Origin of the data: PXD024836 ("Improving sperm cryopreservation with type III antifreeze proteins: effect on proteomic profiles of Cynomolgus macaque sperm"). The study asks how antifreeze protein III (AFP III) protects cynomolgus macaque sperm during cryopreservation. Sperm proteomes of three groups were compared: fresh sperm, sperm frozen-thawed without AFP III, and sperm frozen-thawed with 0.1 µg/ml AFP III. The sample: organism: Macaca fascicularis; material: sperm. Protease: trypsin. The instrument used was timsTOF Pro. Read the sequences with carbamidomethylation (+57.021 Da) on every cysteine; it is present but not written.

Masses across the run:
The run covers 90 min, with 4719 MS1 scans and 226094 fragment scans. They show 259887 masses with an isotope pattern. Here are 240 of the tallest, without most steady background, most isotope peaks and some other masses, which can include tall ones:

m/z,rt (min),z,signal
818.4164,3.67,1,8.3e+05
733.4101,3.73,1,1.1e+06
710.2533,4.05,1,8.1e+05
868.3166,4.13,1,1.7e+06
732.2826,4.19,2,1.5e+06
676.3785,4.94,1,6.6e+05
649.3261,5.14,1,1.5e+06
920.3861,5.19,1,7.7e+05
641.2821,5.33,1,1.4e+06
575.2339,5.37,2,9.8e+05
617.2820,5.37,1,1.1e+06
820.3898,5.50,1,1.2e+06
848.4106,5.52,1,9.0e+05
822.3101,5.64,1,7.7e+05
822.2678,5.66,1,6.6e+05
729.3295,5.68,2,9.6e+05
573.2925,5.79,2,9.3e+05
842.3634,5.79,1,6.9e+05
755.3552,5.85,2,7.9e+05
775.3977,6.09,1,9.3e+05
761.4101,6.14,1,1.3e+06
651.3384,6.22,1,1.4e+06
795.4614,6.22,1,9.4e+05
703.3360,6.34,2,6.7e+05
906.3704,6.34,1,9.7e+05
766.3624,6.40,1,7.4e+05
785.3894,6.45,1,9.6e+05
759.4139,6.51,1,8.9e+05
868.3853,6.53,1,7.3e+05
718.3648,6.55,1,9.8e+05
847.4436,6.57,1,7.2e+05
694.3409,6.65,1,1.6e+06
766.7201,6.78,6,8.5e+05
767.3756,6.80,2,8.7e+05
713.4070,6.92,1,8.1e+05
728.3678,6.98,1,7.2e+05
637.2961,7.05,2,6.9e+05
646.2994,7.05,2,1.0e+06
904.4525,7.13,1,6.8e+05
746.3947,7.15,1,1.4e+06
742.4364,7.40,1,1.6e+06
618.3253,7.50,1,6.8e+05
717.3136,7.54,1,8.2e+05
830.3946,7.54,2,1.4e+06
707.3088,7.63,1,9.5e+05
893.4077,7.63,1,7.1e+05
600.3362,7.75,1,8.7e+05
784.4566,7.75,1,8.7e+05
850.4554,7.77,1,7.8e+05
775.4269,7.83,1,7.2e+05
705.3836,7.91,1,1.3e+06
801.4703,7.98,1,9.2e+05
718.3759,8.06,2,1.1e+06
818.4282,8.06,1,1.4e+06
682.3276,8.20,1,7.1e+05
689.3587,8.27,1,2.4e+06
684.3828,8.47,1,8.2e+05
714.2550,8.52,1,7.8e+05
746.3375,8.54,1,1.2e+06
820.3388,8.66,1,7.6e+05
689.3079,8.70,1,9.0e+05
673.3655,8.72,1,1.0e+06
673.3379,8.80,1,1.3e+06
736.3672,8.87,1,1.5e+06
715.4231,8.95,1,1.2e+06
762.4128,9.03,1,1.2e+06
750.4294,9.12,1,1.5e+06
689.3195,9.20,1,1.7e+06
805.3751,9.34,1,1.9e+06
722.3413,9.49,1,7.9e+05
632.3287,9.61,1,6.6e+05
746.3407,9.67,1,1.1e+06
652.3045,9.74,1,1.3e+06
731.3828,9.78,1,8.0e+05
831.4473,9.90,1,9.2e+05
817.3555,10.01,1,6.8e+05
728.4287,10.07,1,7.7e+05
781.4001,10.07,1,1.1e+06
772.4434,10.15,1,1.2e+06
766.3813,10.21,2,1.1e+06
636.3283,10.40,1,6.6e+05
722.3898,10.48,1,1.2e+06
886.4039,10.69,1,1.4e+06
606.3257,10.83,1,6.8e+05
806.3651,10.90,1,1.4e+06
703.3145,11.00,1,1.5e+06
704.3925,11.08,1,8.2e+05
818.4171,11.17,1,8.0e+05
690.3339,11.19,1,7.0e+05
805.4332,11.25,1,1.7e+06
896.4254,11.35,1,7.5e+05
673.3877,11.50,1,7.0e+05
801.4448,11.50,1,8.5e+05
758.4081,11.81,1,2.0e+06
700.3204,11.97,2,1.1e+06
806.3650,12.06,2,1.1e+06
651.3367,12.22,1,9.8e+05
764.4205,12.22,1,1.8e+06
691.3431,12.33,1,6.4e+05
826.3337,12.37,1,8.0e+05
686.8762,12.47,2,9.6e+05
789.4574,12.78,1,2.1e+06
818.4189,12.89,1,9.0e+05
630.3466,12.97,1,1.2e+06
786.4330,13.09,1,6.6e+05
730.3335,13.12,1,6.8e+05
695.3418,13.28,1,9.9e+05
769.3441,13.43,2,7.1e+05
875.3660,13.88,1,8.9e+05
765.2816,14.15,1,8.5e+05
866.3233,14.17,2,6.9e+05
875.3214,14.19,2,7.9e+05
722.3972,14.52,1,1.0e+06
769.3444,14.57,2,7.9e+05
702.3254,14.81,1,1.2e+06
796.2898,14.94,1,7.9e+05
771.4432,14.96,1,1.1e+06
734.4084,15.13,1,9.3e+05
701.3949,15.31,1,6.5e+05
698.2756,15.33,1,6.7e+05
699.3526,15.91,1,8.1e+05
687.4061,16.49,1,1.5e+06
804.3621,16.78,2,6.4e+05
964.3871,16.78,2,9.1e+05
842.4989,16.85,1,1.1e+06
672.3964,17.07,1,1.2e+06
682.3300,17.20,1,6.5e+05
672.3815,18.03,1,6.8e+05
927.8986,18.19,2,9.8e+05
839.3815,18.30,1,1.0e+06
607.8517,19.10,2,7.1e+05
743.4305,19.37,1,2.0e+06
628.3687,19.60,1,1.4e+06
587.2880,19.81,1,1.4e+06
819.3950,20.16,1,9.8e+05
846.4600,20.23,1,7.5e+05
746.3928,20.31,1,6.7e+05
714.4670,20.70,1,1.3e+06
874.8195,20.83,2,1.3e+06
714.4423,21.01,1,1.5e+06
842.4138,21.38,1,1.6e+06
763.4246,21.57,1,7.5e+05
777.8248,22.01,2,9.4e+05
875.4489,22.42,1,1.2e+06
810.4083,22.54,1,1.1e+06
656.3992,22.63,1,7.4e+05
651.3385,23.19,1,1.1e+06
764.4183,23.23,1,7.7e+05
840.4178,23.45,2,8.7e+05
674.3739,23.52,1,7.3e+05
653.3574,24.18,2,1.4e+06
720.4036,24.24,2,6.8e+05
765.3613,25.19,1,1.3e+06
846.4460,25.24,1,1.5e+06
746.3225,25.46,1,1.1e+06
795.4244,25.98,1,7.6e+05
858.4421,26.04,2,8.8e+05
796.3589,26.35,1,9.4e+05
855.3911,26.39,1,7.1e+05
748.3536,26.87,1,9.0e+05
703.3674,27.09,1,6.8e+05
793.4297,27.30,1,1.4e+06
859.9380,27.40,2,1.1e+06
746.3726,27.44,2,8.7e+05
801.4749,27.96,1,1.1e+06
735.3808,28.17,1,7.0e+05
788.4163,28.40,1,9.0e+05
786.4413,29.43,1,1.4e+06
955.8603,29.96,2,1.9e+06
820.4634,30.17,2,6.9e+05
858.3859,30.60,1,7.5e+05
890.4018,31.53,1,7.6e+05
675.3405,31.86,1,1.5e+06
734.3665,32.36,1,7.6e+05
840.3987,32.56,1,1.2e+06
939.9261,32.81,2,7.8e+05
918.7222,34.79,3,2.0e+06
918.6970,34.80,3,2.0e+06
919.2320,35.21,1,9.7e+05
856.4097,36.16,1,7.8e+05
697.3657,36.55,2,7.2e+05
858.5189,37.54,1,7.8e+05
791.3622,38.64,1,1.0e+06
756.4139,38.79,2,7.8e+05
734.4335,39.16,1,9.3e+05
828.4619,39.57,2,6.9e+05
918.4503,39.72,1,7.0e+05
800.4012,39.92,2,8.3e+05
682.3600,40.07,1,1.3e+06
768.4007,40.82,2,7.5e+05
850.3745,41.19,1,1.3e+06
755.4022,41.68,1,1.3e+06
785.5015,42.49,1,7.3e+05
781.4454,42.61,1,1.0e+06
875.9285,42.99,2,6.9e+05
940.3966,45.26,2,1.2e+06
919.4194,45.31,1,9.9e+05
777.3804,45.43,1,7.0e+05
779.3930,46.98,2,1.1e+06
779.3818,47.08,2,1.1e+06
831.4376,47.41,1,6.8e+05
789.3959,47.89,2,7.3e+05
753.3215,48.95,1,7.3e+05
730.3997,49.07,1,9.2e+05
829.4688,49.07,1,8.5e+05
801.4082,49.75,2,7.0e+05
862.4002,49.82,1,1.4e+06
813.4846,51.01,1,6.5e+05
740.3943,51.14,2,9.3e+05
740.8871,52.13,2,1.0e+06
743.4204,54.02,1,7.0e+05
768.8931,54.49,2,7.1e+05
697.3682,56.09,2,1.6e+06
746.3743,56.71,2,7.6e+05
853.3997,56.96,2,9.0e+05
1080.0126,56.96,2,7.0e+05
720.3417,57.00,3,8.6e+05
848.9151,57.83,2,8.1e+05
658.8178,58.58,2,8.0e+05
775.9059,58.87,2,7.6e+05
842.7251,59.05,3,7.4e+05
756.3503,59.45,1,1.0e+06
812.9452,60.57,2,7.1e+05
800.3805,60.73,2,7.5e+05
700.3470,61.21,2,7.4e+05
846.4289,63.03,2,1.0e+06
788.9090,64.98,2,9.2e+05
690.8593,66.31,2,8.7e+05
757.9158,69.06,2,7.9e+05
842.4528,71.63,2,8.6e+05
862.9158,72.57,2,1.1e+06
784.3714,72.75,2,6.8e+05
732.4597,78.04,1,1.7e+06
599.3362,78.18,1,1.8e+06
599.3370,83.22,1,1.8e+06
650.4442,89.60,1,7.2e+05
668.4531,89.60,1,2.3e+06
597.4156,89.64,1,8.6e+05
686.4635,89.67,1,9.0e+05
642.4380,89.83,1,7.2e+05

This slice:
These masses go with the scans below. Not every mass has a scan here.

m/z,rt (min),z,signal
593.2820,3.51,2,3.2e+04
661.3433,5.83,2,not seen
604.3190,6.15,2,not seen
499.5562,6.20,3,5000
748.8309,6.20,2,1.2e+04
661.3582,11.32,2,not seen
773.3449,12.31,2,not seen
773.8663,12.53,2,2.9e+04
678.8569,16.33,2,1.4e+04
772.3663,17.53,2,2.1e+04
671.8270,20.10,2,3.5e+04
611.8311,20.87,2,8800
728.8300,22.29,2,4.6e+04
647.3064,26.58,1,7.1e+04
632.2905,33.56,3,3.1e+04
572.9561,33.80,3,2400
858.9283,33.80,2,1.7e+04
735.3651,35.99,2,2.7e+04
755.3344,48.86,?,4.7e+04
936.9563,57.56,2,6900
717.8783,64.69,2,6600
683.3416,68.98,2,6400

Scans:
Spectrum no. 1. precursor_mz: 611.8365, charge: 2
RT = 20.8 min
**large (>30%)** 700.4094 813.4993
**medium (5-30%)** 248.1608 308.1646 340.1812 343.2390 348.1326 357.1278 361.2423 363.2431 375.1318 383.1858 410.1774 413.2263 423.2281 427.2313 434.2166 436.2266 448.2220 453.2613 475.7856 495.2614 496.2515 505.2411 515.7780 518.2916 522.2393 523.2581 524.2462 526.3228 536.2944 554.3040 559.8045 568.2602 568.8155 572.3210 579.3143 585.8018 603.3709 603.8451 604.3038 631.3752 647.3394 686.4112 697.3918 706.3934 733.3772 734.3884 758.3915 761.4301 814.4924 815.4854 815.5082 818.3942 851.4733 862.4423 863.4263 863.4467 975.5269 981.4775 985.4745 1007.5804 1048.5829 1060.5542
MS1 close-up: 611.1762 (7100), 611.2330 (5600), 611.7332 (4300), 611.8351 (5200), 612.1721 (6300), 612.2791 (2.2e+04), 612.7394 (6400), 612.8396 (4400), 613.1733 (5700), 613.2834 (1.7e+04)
Interpreted peaks: 248.16 -> y2 +TK, 361.24 -> y3 +L, 603.37 -> y5 +IE, 813.50 -> y7 +LP, 475.79 -> y8 2+ +H, 1007.58 -> y9 +G, 410.18 -> b4, 523.26 -> b5 +L, 862.44 -> b8 +PIE, 975.53 -> b9 +L, 343.24 -> y3-H2O, 559.80 -> y10-NH3 2+, 436.23 -> internal QGHL
Leading candidate: SQGHLPIELTK
Reliability: firm, 99%

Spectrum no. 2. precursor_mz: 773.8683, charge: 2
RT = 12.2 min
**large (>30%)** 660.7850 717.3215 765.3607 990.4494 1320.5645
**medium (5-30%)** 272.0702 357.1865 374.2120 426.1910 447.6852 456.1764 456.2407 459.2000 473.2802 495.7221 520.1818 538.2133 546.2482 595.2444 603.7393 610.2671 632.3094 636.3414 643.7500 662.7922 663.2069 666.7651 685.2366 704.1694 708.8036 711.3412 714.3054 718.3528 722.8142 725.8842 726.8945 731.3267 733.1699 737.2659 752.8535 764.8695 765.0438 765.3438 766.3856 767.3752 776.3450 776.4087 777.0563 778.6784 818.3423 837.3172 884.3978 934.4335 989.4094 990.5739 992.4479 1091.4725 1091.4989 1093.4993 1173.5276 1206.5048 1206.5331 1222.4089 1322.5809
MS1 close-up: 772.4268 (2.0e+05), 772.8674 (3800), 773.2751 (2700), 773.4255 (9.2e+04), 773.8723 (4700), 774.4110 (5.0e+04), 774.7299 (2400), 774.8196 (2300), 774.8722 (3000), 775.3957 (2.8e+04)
Interpreted peaks: 374.21 -> y4, 473.28 -> y5 +V, 636.34 -> y6 +Y, 990.45 -> y9 +GCH, 495.72 -> y9 2+, 1091.50 -> y10 +T, 546.25 -> y10 2+, 1206.53 -> y11 +D, 1320.56 -> y12 +N, 660.79 -> y12 2+, 717.32 -> y13 2+ +L, 456.24 -> b4, 1173.53 -> b10, 357.19 -> y4-NH3, 595.24 -> y11-NH3 2+, 447.69 -> b8-NH3 2+, 764.87 -> p-H2O 2+, 765.36 -> p-NH3 2+
Leading candidate: ILNDTGCHYVGAAR
Reliability: firm, 99%

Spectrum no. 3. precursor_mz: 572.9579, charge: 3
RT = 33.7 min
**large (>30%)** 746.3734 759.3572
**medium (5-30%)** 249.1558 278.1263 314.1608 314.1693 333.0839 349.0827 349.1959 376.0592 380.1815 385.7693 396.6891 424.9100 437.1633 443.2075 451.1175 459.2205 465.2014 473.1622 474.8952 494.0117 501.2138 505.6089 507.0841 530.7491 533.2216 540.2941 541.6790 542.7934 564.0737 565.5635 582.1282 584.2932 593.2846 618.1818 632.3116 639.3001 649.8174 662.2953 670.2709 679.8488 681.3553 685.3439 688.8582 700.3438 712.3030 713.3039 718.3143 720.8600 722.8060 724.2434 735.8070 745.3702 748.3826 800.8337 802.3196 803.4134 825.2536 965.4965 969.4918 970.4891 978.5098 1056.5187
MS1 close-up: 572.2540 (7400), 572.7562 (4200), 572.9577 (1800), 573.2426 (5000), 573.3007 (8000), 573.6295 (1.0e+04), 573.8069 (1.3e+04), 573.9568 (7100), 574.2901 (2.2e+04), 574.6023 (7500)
Interpreted peaks: 662.30 -> y5, 759.36 -> y6 +P, 380.18 -> y6 2+, 969.49 -> y8 +PI, 1056.52 -> y9 +S, 593.28 -> y10 2+ +E, 649.82 -> y11 2+ +L, 685.34 -> y12 2+ +A, 720.86 -> y13 2+ +A, 748.38 -> b7, 249.16 -> a2, 314.17 -> internal ALE
Leading candidate: YLAALESPIPEDKDR
Reliability: good, 90%

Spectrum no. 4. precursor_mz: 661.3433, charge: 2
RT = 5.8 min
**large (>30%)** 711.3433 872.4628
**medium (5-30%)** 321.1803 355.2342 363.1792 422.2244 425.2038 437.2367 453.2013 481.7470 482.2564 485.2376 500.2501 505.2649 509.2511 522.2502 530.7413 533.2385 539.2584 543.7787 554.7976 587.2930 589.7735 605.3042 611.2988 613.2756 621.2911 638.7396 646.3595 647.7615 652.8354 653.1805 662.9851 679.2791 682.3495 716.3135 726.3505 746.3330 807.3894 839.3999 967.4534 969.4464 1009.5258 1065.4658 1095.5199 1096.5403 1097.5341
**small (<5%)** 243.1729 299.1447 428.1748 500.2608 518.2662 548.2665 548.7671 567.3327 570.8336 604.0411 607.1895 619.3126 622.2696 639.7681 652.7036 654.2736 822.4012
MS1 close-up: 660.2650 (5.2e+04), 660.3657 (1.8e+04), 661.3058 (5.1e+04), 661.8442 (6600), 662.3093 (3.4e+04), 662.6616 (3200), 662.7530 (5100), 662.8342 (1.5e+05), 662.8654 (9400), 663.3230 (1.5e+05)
Interpreted peaks: 321.18 -> y3 +SSK, 422.22 -> y4 +T, 509.25 -> y5 +S, 711.34 -> y7 +TT, 839.40 -> y8 +Q, 967.45 -> y9 +Q, 1095.52 -> y10 +Q, 548.27 -> y10 2+, 355.23 -> b3 +LLQ, 539.26 -> y10-H2O 2+, 652.84 -> p-NH3 2+, 548.77 -> y10 2+ M+1
Leading candidate: LLQQQTTSTSSK
Reliability: firm, 99%

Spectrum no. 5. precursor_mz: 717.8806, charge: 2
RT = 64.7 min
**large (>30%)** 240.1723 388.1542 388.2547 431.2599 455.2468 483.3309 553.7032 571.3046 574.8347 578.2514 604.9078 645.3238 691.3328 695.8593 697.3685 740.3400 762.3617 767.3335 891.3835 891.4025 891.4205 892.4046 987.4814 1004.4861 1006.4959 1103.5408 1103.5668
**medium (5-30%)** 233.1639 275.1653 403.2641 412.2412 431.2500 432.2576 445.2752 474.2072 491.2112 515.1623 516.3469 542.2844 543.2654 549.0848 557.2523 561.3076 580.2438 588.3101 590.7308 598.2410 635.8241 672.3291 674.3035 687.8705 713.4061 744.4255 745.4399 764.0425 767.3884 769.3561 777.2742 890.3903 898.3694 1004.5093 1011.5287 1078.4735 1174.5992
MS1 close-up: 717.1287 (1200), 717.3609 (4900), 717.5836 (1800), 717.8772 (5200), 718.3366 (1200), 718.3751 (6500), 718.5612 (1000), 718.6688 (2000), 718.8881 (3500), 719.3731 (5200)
Interpreted peaks: 491.21 -> y4, 578.25 -> y5 +S, 691.33 -> y6 +L, 762.36 -> y7 +A, 891.42 -> y8 +E, 1004.51 -> y9 +L, 1103.57 -> y10 +V, 1174.60 -> y11 +A, 431.26 -> b4, 744.43 -> b7 +LEA, 674.30 -> y6-NH3, 987.48 -> y9-NH3, 635.82 -> y12-NH3 2+, 233.16 -> a2
Leading candidate: FLAVLEALSDSNR
Reliability: firm, 99%

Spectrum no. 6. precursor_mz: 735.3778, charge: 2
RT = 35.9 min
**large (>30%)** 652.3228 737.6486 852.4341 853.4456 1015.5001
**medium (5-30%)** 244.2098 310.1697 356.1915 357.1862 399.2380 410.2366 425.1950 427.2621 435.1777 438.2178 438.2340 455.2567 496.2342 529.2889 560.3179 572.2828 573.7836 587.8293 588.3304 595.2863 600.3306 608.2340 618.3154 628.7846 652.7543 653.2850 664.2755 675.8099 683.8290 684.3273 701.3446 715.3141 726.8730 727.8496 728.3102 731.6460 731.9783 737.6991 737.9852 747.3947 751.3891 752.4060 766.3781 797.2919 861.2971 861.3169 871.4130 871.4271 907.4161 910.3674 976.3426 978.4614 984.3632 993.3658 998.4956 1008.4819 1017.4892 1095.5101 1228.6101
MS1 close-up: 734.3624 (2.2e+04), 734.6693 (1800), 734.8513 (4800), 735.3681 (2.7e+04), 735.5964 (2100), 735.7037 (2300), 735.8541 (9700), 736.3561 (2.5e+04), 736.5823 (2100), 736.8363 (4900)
Interpreted peaks: 310.17 -> y2 +YK, 425.20 -> y3 +D, 496.23 -> y4 +A, 652.32 -> y6 +GV, 751.39 -> y7 +V, 852.43 -> y8 +T, 1015.50 -> y9 +Y, 1228.61 -> y11 +NV, 356.19 -> b4, 455.26 -> b5 +V, 618.32 -> b6 +Y, 438.23 -> b5-NH3, 701.34 -> b7-H2O, 427.26 -> a5, 726.87 -> p-NH3 2+
Leading candidate: LGANVYTVGVADYK
Reliability: firm, 99%

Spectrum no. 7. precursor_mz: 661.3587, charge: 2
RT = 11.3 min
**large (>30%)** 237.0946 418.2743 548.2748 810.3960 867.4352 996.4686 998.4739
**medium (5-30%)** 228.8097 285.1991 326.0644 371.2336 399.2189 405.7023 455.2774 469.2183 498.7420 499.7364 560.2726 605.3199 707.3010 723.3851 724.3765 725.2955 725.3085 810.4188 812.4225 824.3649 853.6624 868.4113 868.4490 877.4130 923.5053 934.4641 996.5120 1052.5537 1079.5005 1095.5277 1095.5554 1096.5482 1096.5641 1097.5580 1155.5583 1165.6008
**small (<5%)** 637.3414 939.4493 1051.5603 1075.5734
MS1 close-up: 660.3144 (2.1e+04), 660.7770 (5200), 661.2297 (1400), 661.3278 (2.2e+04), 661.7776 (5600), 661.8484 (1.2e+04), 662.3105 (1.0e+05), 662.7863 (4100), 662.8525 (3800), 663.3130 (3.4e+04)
Interpreted peaks: 371.23 -> y3 +VPR, 723.39 -> y6 +SQH, 810.42 -> y7 +S, 867.44 -> y8 +G, 996.47 -> y9 +E, 498.74 -> y9 2+, 1095.56 -> y10 +V, 548.27 -> y10 2+, 455.28 -> b4, 934.46 -> b9-NH3, 399.22 -> internal LVEG
Leading candidate: LLVEGSSQHVPR
Reliability: firm, 99%

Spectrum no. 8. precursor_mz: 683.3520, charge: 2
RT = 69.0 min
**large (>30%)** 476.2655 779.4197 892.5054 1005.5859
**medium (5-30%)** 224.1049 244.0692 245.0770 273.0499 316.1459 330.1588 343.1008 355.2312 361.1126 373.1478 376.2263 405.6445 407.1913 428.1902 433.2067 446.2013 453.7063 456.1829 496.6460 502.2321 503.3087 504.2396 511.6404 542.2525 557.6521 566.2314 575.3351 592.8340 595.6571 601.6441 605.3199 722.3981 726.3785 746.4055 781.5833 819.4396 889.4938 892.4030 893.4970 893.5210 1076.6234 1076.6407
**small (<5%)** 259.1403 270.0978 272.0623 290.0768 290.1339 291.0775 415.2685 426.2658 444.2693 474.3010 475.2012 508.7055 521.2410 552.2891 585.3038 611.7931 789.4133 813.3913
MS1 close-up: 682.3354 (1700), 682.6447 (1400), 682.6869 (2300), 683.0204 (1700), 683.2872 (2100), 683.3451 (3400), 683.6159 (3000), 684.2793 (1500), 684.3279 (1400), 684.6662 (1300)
Interpreted peaks: 476.27 -> y4, 575.34 -> y5 +V, 722.40 -> y6 +F, 779.42 -> y7 +G, 892.51 -> y8 +L, 1005.59 -> y9 +L, 1076.62 -> y10 +A, 290.08 -> b2 +EC, 361.11 -> b3 +A, 272.06 -> b2-H2O, 343.10 -> b3-H2O, 456.18 -> b4-H2O, 316.15 -> internal VTD, 355.23 -> internal ALLG
Leading candidate: ECALLGFVTDLK
Reliability: firm, 99%

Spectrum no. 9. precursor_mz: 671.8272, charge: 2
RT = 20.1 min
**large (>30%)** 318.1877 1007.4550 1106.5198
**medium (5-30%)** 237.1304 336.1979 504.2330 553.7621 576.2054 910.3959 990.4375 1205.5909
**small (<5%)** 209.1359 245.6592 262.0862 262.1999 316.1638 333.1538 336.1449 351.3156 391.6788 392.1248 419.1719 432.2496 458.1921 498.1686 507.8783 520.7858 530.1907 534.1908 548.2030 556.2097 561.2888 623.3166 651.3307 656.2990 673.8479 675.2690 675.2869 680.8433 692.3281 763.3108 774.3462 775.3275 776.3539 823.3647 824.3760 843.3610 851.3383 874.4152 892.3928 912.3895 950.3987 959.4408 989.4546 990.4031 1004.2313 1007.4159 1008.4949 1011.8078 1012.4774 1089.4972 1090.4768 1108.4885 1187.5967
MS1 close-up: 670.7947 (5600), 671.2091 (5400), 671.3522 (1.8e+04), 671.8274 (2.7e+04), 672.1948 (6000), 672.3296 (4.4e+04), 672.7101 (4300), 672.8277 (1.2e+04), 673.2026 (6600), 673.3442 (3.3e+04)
Interpreted peaks: 432.25 -> y4, 561.29 -> y5 +E, 692.33 -> y6 +M, 823.36 -> y7 +M, 910.40 -> y8 +S, 1007.46 -> y9 +P, 504.23 -> y9 2+, 1106.52 -> y10 +V, 553.76 -> y10 2+, 1205.59 -> y11 +V, 237.13 -> b2 +HV, 336.20 -> b3 +V, 651.33 -> b6 +PSM, 391.68 -> b7 2+ +M, 316.16 -> y3-NH3, 892.39 -> y8-H2O, 989.45 -> y9-H2O, 990.44 -> y9-NH3, 1089.50 -> y10-NH3, 318.19 -> b3-H2O, 209.14 -> a2, 392.12 -> internal MME, 576.21 -> internal PSMME, 675.27 -> internal PSMMEV
Leading candidate: HVVPSMMEVSAR
Reliability: firm, 99%

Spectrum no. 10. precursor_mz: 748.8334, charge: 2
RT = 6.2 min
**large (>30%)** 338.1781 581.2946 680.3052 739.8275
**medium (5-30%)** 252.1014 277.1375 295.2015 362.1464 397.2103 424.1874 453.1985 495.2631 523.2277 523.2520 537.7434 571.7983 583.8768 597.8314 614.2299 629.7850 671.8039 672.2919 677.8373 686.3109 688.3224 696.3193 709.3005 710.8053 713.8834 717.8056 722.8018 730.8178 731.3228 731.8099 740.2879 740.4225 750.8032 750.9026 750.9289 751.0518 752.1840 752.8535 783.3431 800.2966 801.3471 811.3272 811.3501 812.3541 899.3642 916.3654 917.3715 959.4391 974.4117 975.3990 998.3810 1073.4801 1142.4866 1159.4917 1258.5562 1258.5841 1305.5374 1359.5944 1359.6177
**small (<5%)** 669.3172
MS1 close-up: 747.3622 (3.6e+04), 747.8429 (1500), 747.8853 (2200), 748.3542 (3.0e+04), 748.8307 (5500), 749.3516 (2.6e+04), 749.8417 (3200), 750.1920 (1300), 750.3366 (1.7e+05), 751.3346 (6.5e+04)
Interpreted peaks: 338.18 -> y2 +YR, 453.20 -> y3 +D, 581.29 -> y4 +K, 696.32 -> y5 +D, 811.35 -> y6 +D, 974.41 -> y7 +Y, 1073.48 -> y8 +V, 1258.56 -> y10 +GQ, 629.79 -> y10 2+, 1359.62 -> y11 +T, 680.31 -> y11 2+, 424.19 -> b4, 523.25 -> b5 +V, 686.31 -> b6 +Y, 801.35 -> b7 +D, 916.37 -> b8 +D, 1159.49 -> b10 +KD, 671.80 -> y11-NH3 2+, 783.34 -> b7-H2O, 899.36 -> b8-NH3, 1142.49 -> b10-NH3, 1305.54 -> b11-NH3, 495.26 -> a5, 739.83 -> p-H2O 2+, 812.35 -> y6 M+1
Leading candidate: HTGQVYDDKDYR
Reliability: firm, 99%

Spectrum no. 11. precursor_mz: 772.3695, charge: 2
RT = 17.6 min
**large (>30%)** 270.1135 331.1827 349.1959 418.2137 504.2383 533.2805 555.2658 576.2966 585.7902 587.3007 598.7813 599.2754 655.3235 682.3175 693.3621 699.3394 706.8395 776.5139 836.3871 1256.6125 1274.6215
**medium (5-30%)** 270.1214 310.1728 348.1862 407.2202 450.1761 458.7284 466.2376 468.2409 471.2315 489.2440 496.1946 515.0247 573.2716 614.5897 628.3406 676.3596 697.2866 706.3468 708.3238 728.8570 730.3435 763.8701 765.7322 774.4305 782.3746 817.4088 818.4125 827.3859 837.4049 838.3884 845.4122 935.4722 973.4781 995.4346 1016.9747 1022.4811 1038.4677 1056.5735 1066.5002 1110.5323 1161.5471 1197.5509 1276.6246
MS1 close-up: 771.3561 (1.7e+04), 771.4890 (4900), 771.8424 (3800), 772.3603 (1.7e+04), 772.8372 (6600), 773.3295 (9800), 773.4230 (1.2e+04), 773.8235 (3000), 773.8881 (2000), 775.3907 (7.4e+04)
Interpreted peaks: 270.12 -> y2 +HN, 699.34 -> y6, 836.39 -> y7 +H, 935.47 -> y8 +V, 468.24 -> y8 2+, 1022.48 -> y9 +S, 555.27 -> y10 2+ +S, 598.78 -> y11 2+ +S, 655.32 -> y12 2+ +I, 728.86 -> y13 2+ +F, 348.19 -> b3 +SFI, 845.41 -> b8, 973.48 -> b9 +Q, 1161.55 -> b11 +TS, 1274.62 -> b12 +L, 706.35 -> b13 2+ +H, 682.32 -> y6-NH3, 504.24 -> b5-H2O, 827.39 -> b8-H2O, 1256.61 -> b12-H2O, 817.41 -> a8, 763.87 -> p-NH3 2+, 466.24 -> internal VHQT, 818.41 -> a8 M+1
Leading candidate: SFISSSVHQTSLHN
Reliability: firm, 99%

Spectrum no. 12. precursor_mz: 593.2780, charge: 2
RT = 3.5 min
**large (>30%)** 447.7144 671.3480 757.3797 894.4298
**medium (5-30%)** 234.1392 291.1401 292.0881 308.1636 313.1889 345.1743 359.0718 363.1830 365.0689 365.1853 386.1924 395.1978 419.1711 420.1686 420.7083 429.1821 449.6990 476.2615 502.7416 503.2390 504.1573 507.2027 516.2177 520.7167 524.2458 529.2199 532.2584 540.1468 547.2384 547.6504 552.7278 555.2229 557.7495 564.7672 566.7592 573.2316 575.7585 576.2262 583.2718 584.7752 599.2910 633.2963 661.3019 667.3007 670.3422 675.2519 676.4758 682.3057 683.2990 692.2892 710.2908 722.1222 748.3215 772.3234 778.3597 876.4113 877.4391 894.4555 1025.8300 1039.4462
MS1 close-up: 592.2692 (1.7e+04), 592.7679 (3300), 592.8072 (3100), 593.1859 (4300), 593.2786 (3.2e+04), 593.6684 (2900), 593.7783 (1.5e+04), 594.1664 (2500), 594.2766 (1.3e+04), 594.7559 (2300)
Interpreted peaks: 234.14 -> y2 +SK, 363.18 -> y3 +E, 476.26 -> y4 +L, 670.34 -> y6 +GH, 757.38 -> y7 +S, 894.43 -> y8 +H, 447.71 -> y8 2+, 429.18 -> b3 +YQH, 516.22 -> b4 +S, 573.23 -> b5 +G, 710.29 -> b6 +H, 1039.45 -> b9 +LES, 345.17 -> y3-H2O, 876.41 -> y8-H2O, 502.74 -> y9-H2O 2+, 503.24 -> y9-NH3 2+, 555.22 -> b5-H2O, 692.29 -> b6-H2O, 395.20 -> internal SGHL, 419.17 -> internal HSGH
Leading candidate: YQHSGHLESK
Reliability: firm, 99%

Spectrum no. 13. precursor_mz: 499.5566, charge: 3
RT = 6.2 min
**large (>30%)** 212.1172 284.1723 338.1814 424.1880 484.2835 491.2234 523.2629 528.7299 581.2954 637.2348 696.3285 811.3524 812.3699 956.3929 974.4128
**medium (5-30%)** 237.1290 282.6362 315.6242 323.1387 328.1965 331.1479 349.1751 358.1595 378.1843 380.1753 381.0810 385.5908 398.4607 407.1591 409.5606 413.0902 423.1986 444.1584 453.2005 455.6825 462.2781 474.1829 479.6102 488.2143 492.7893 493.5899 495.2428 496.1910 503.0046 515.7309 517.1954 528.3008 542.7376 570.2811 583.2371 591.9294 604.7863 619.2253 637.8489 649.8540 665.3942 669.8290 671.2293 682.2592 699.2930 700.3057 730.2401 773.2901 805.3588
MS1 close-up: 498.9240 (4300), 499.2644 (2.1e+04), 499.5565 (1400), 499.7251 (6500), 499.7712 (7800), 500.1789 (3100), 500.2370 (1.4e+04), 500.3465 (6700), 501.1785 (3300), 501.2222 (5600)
The same neutral mass as scan 10, in a different charge state and at about the same time. Shared peaks include that scan's b4, b5, y2, y3, y4, y5, y6 and y7.
Interpreted peaks: 338.18 -> y2 +YR, 453.20 -> y3 +D, 581.30 -> y4 +K, 696.33 -> y5 +D, 811.35 -> y6 +D, 974.41 -> y7 +Y, 424.19 -> b4, 523.26 -> b5 +V, 282.64 -> y4-NH3 2+, 956.39 -> y7-H2O, 528.73 -> y8-NH3 2+, 407.16 -> b4-NH3, 474.18 -> internal DDKD
Leading candidate: HTGQVYDDKDYR
Reliability: firm, 99%

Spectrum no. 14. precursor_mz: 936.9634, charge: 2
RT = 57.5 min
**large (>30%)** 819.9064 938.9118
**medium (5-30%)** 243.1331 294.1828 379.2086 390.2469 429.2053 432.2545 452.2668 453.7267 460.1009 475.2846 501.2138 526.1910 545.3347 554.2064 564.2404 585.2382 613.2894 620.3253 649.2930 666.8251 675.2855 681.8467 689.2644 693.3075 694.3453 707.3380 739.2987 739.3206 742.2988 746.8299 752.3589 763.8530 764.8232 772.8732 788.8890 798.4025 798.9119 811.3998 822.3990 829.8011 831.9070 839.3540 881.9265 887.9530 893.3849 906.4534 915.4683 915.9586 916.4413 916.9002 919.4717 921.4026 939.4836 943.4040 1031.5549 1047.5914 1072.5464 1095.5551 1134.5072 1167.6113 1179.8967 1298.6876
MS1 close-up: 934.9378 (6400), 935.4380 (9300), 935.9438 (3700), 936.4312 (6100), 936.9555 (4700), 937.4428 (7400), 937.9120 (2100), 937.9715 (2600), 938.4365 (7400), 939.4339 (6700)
Interpreted peaks: 432.25 -> y3 +NKK[Carbamyl], 545.33 -> y4 +I, 1047.59 -> y8, 819.91 -> y13 2+, 739.32 -> b6, 811.40 -> y13-NH3 2+
Leading candidate: YAPMFESNFIQINKK[Carbamyl]
Reliability: speculative, 20%
Alternative assignments: YAPMFESNFIQINK[Carbamyl]K (speculative, 20%); other (tentative, 60%)
Too few site-determining ions to place the modification firmly.

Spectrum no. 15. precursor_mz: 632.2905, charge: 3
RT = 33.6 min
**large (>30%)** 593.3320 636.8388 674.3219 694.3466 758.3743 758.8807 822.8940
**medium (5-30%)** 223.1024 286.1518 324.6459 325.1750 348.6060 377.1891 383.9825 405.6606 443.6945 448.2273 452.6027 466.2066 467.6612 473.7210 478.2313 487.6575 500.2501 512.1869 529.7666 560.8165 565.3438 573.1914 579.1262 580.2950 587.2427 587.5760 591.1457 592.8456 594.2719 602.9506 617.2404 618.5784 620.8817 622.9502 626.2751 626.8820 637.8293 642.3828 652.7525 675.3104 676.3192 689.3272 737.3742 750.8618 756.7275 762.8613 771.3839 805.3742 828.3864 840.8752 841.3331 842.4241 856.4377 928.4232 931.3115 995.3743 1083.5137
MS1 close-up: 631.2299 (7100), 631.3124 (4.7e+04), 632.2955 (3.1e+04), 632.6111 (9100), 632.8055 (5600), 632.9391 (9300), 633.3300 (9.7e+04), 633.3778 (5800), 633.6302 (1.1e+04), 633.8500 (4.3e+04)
Interpreted peaks: 377.19 -> y3 +MAR, 448.23 -> y4 +A, 674.32 -> y6 +PE, 529.77 -> y9 2+ +LRD, 580.30 -> y10 2+ +T, 636.84 -> y11 2+ +L, 694.35 -> y12 2+ +D, 758.37 -> y13 2+ +Q, 822.89 -> y14 2+ +E, 928.42 -> y8-NH3, 223.10 -> a2
Leading candidate: SYEQDLTLRDPEAMAR
Reliability: good, 90%

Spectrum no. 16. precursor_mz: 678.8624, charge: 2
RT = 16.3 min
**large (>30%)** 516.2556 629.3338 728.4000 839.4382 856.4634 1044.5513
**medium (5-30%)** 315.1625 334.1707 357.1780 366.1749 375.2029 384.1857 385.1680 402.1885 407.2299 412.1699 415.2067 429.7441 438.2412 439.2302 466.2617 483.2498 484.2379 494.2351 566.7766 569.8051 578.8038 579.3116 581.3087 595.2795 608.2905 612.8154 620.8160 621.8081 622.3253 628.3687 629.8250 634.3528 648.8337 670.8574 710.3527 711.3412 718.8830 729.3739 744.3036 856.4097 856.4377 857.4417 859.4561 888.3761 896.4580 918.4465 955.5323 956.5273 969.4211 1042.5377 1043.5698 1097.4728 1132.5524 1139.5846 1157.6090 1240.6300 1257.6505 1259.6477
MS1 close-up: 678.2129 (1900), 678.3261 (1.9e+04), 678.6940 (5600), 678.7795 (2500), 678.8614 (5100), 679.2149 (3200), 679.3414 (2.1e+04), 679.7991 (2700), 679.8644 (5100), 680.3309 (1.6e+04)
Interpreted peaks: 415.21 -> y3 +HMK, 516.26 -> y4 +T, 856.46 -> y7 +QVI, 955.53 -> y8 +V, 578.80 -> y10 2+ +NS, 1257.65 -> y11 +T, 315.16 -> b3 +VTN, 402.19 -> b4 +S, 629.33 -> b6 +VQ, 728.40 -> b7 +V, 839.44 -> y7-NH3, 1139.58 -> y10-NH3, 569.81 -> y10-H2O 2+, 1240.63 -> y11-NH3, 620.82 -> y11-NH3 2+, 384.19 -> b4-H2O, 385.17 -> b4-NH3, 483.25 -> b5-H2O, 484.24 -> b5-NH3
Leading candidate: VTNSVQVITHMK
Reliability: firm, 99%

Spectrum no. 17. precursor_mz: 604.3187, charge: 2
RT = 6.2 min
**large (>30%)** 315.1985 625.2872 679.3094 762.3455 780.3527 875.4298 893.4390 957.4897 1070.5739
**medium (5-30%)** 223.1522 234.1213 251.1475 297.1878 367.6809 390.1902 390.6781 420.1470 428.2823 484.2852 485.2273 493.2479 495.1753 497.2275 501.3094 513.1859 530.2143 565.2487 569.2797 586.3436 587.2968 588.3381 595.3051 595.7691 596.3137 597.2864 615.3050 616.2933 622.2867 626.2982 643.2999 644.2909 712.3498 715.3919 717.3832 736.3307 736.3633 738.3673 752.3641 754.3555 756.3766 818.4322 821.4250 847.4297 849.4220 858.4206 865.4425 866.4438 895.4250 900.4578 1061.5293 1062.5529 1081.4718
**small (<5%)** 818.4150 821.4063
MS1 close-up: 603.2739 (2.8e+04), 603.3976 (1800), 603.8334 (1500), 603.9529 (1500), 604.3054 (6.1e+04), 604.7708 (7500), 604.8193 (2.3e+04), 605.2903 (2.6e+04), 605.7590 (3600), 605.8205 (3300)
Interpreted peaks: 315.20 -> y3 +PAK, 428.28 -> y4 +I, 586.34 -> y6 +GT, 715.39 -> y7 +E, 957.49 -> y10 +GGQ, 1070.57 -> y11 +L, 251.15 -> b2 +HL, 493.25 -> b5 +GGQ, 622.29 -> b6 +E, 679.31 -> b7 +G, 780.35 -> b8 +T, 390.68 -> b8 2+, 893.44 -> b9 +I, 1061.53 -> b11 +PA, 297.19 -> y3-H2O, 762.35 -> b8-H2O, 875.43 -> b9-H2O, 223.15 -> a2, 752.36 -> a8, 865.44 -> a9, 866.44 -> a9 M+1
Leading candidate: HLGGQEGTIPAK
Reliability: firm, 99%

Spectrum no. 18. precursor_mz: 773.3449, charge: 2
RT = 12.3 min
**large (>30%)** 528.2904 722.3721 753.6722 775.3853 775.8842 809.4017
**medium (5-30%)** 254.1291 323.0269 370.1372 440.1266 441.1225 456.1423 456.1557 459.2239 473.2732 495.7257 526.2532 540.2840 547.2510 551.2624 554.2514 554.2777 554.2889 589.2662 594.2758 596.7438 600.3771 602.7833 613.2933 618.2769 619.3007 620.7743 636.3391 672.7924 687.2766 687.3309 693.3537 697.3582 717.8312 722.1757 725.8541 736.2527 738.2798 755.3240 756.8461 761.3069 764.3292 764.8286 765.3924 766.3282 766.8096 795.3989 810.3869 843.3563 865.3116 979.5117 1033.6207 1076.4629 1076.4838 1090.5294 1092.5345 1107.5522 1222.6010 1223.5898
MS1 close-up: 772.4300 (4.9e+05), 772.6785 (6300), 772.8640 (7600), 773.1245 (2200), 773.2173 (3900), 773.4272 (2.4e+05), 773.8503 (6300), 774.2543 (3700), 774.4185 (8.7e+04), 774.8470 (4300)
Interpreted peaks: 528.29 -> y4, 722.37 -> y6 +GH, 809.40 -> y7 +S, 979.51 -> y9 +GI, 1107.55 -> y10 +Q, 554.29 -> y10 2+, 1222.60 -> y11 +D, 1090.53 -> y10-NH3, 602.78 -> y11-H2O 2+, 764.33 -> p-H2O 2+, 764.83 -> p-NH3 2+
Leading candidate: CYDQGISGHHLMK
Reliability: firm, 99%

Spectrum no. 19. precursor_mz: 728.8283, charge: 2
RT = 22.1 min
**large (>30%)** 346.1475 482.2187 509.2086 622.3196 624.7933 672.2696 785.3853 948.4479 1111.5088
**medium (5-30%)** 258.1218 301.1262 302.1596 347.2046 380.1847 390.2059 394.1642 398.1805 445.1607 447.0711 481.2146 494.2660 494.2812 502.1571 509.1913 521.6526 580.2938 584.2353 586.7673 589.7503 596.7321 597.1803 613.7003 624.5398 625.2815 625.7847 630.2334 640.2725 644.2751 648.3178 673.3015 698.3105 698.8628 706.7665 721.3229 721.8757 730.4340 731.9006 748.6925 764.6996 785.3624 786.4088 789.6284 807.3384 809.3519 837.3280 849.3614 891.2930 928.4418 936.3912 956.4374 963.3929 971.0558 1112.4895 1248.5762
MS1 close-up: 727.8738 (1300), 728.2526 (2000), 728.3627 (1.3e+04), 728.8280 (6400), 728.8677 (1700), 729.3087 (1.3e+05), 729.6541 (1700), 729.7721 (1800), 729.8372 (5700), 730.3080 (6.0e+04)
Interpreted peaks: 347.20 -> y3 +TAR, 494.27 -> y4 +F, 622.32 -> y5 +Q, 785.39 -> y6 +Y, 948.45 -> y7 +Y, 1111.51 -> y8 +Y, 1248.58 -> y9 +H, 624.79 -> y9 2+, 346.15 -> b3 +[Glu->pyro-Glu]-EPH, 509.21 -> b4 +Y, 672.27 -> b5 +Y, 963.39 -> b7 +YQ, 481.21 -> a4, 644.28 -> a5, 301.13 -> internal HY, 398.18 -> internal PHY
Leading candidate: [Glu->pyro-Glu]-EPHYYYQFTAR
Reliability: fair, 70%
Alternative assignments: other (speculative, 30%)

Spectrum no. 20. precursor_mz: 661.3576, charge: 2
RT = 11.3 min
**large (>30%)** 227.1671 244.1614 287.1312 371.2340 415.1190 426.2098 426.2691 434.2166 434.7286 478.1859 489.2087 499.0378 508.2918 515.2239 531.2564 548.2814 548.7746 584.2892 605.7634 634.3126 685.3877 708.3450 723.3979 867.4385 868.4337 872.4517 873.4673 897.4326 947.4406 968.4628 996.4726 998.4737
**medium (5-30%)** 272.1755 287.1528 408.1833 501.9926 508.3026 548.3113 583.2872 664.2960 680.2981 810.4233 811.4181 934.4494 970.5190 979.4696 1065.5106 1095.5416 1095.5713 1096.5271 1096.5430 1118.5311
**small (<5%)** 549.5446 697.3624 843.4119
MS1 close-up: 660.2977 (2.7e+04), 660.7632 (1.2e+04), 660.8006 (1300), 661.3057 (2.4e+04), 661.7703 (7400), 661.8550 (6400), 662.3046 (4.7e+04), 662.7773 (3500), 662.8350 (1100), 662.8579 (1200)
Same precursor as scan 7 and at about the same time. The peaks in common include scan 7's y3, y6, y7, y8, y9, y10 and y10 2+.
Interpreted peaks: 272.18 -> y2 +PR, 371.23 -> y3 +V, 508.30 -> y4 +H, 723.40 -> y6 +SQ, 810.42 -> y7 +S, 867.44 -> y8 +G, 434.22 -> y8 2+, 996.47 -> y9 +E, 1095.54 -> y10 +V, 548.28 -> y10 2+, 979.47 -> y9-NH3, 934.45 -> b9-NH3, 1096.54 -> y10 M+1
Leading candidate: LLVEGSSQHVPR
Reliability: firm, 99%

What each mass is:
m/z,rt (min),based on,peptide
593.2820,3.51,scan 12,YQHSGHLESK
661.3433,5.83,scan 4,LLQQQTTSTSSK
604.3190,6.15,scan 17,HLGGQEGTIPAK
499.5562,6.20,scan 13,HTGQVYDDKDYR
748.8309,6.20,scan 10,HTGQVYDDKDYR
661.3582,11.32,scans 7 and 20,LLVEGSSQHVPR
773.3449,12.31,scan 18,CYDQGISGHHLMK
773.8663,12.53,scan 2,ILNDTGCHYVGAAR
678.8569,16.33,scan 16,VTNSVQVITHMK
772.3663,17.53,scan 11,SFISSSVHQTSLHN
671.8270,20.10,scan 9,HVVPSMMEVSAR
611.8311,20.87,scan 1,SQGHLPIELTK
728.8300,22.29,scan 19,[Glu->pyro-Glu]-EPHYYYQFTAR (uncertain)
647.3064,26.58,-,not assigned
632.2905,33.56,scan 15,SYEQDLTLRDPEAMAR
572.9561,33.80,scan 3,YLAALESPIPEDKDR
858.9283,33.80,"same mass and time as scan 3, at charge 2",YLAALESPIPEDKDR
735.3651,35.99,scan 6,LGANVYTVGVADYK
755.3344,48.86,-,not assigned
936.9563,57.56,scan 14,YAPMFESNFIQINKK[Carbamyl] (only a guess)
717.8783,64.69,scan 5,FLAVLEALSDSNR
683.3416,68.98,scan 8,ECALLGFVTDLK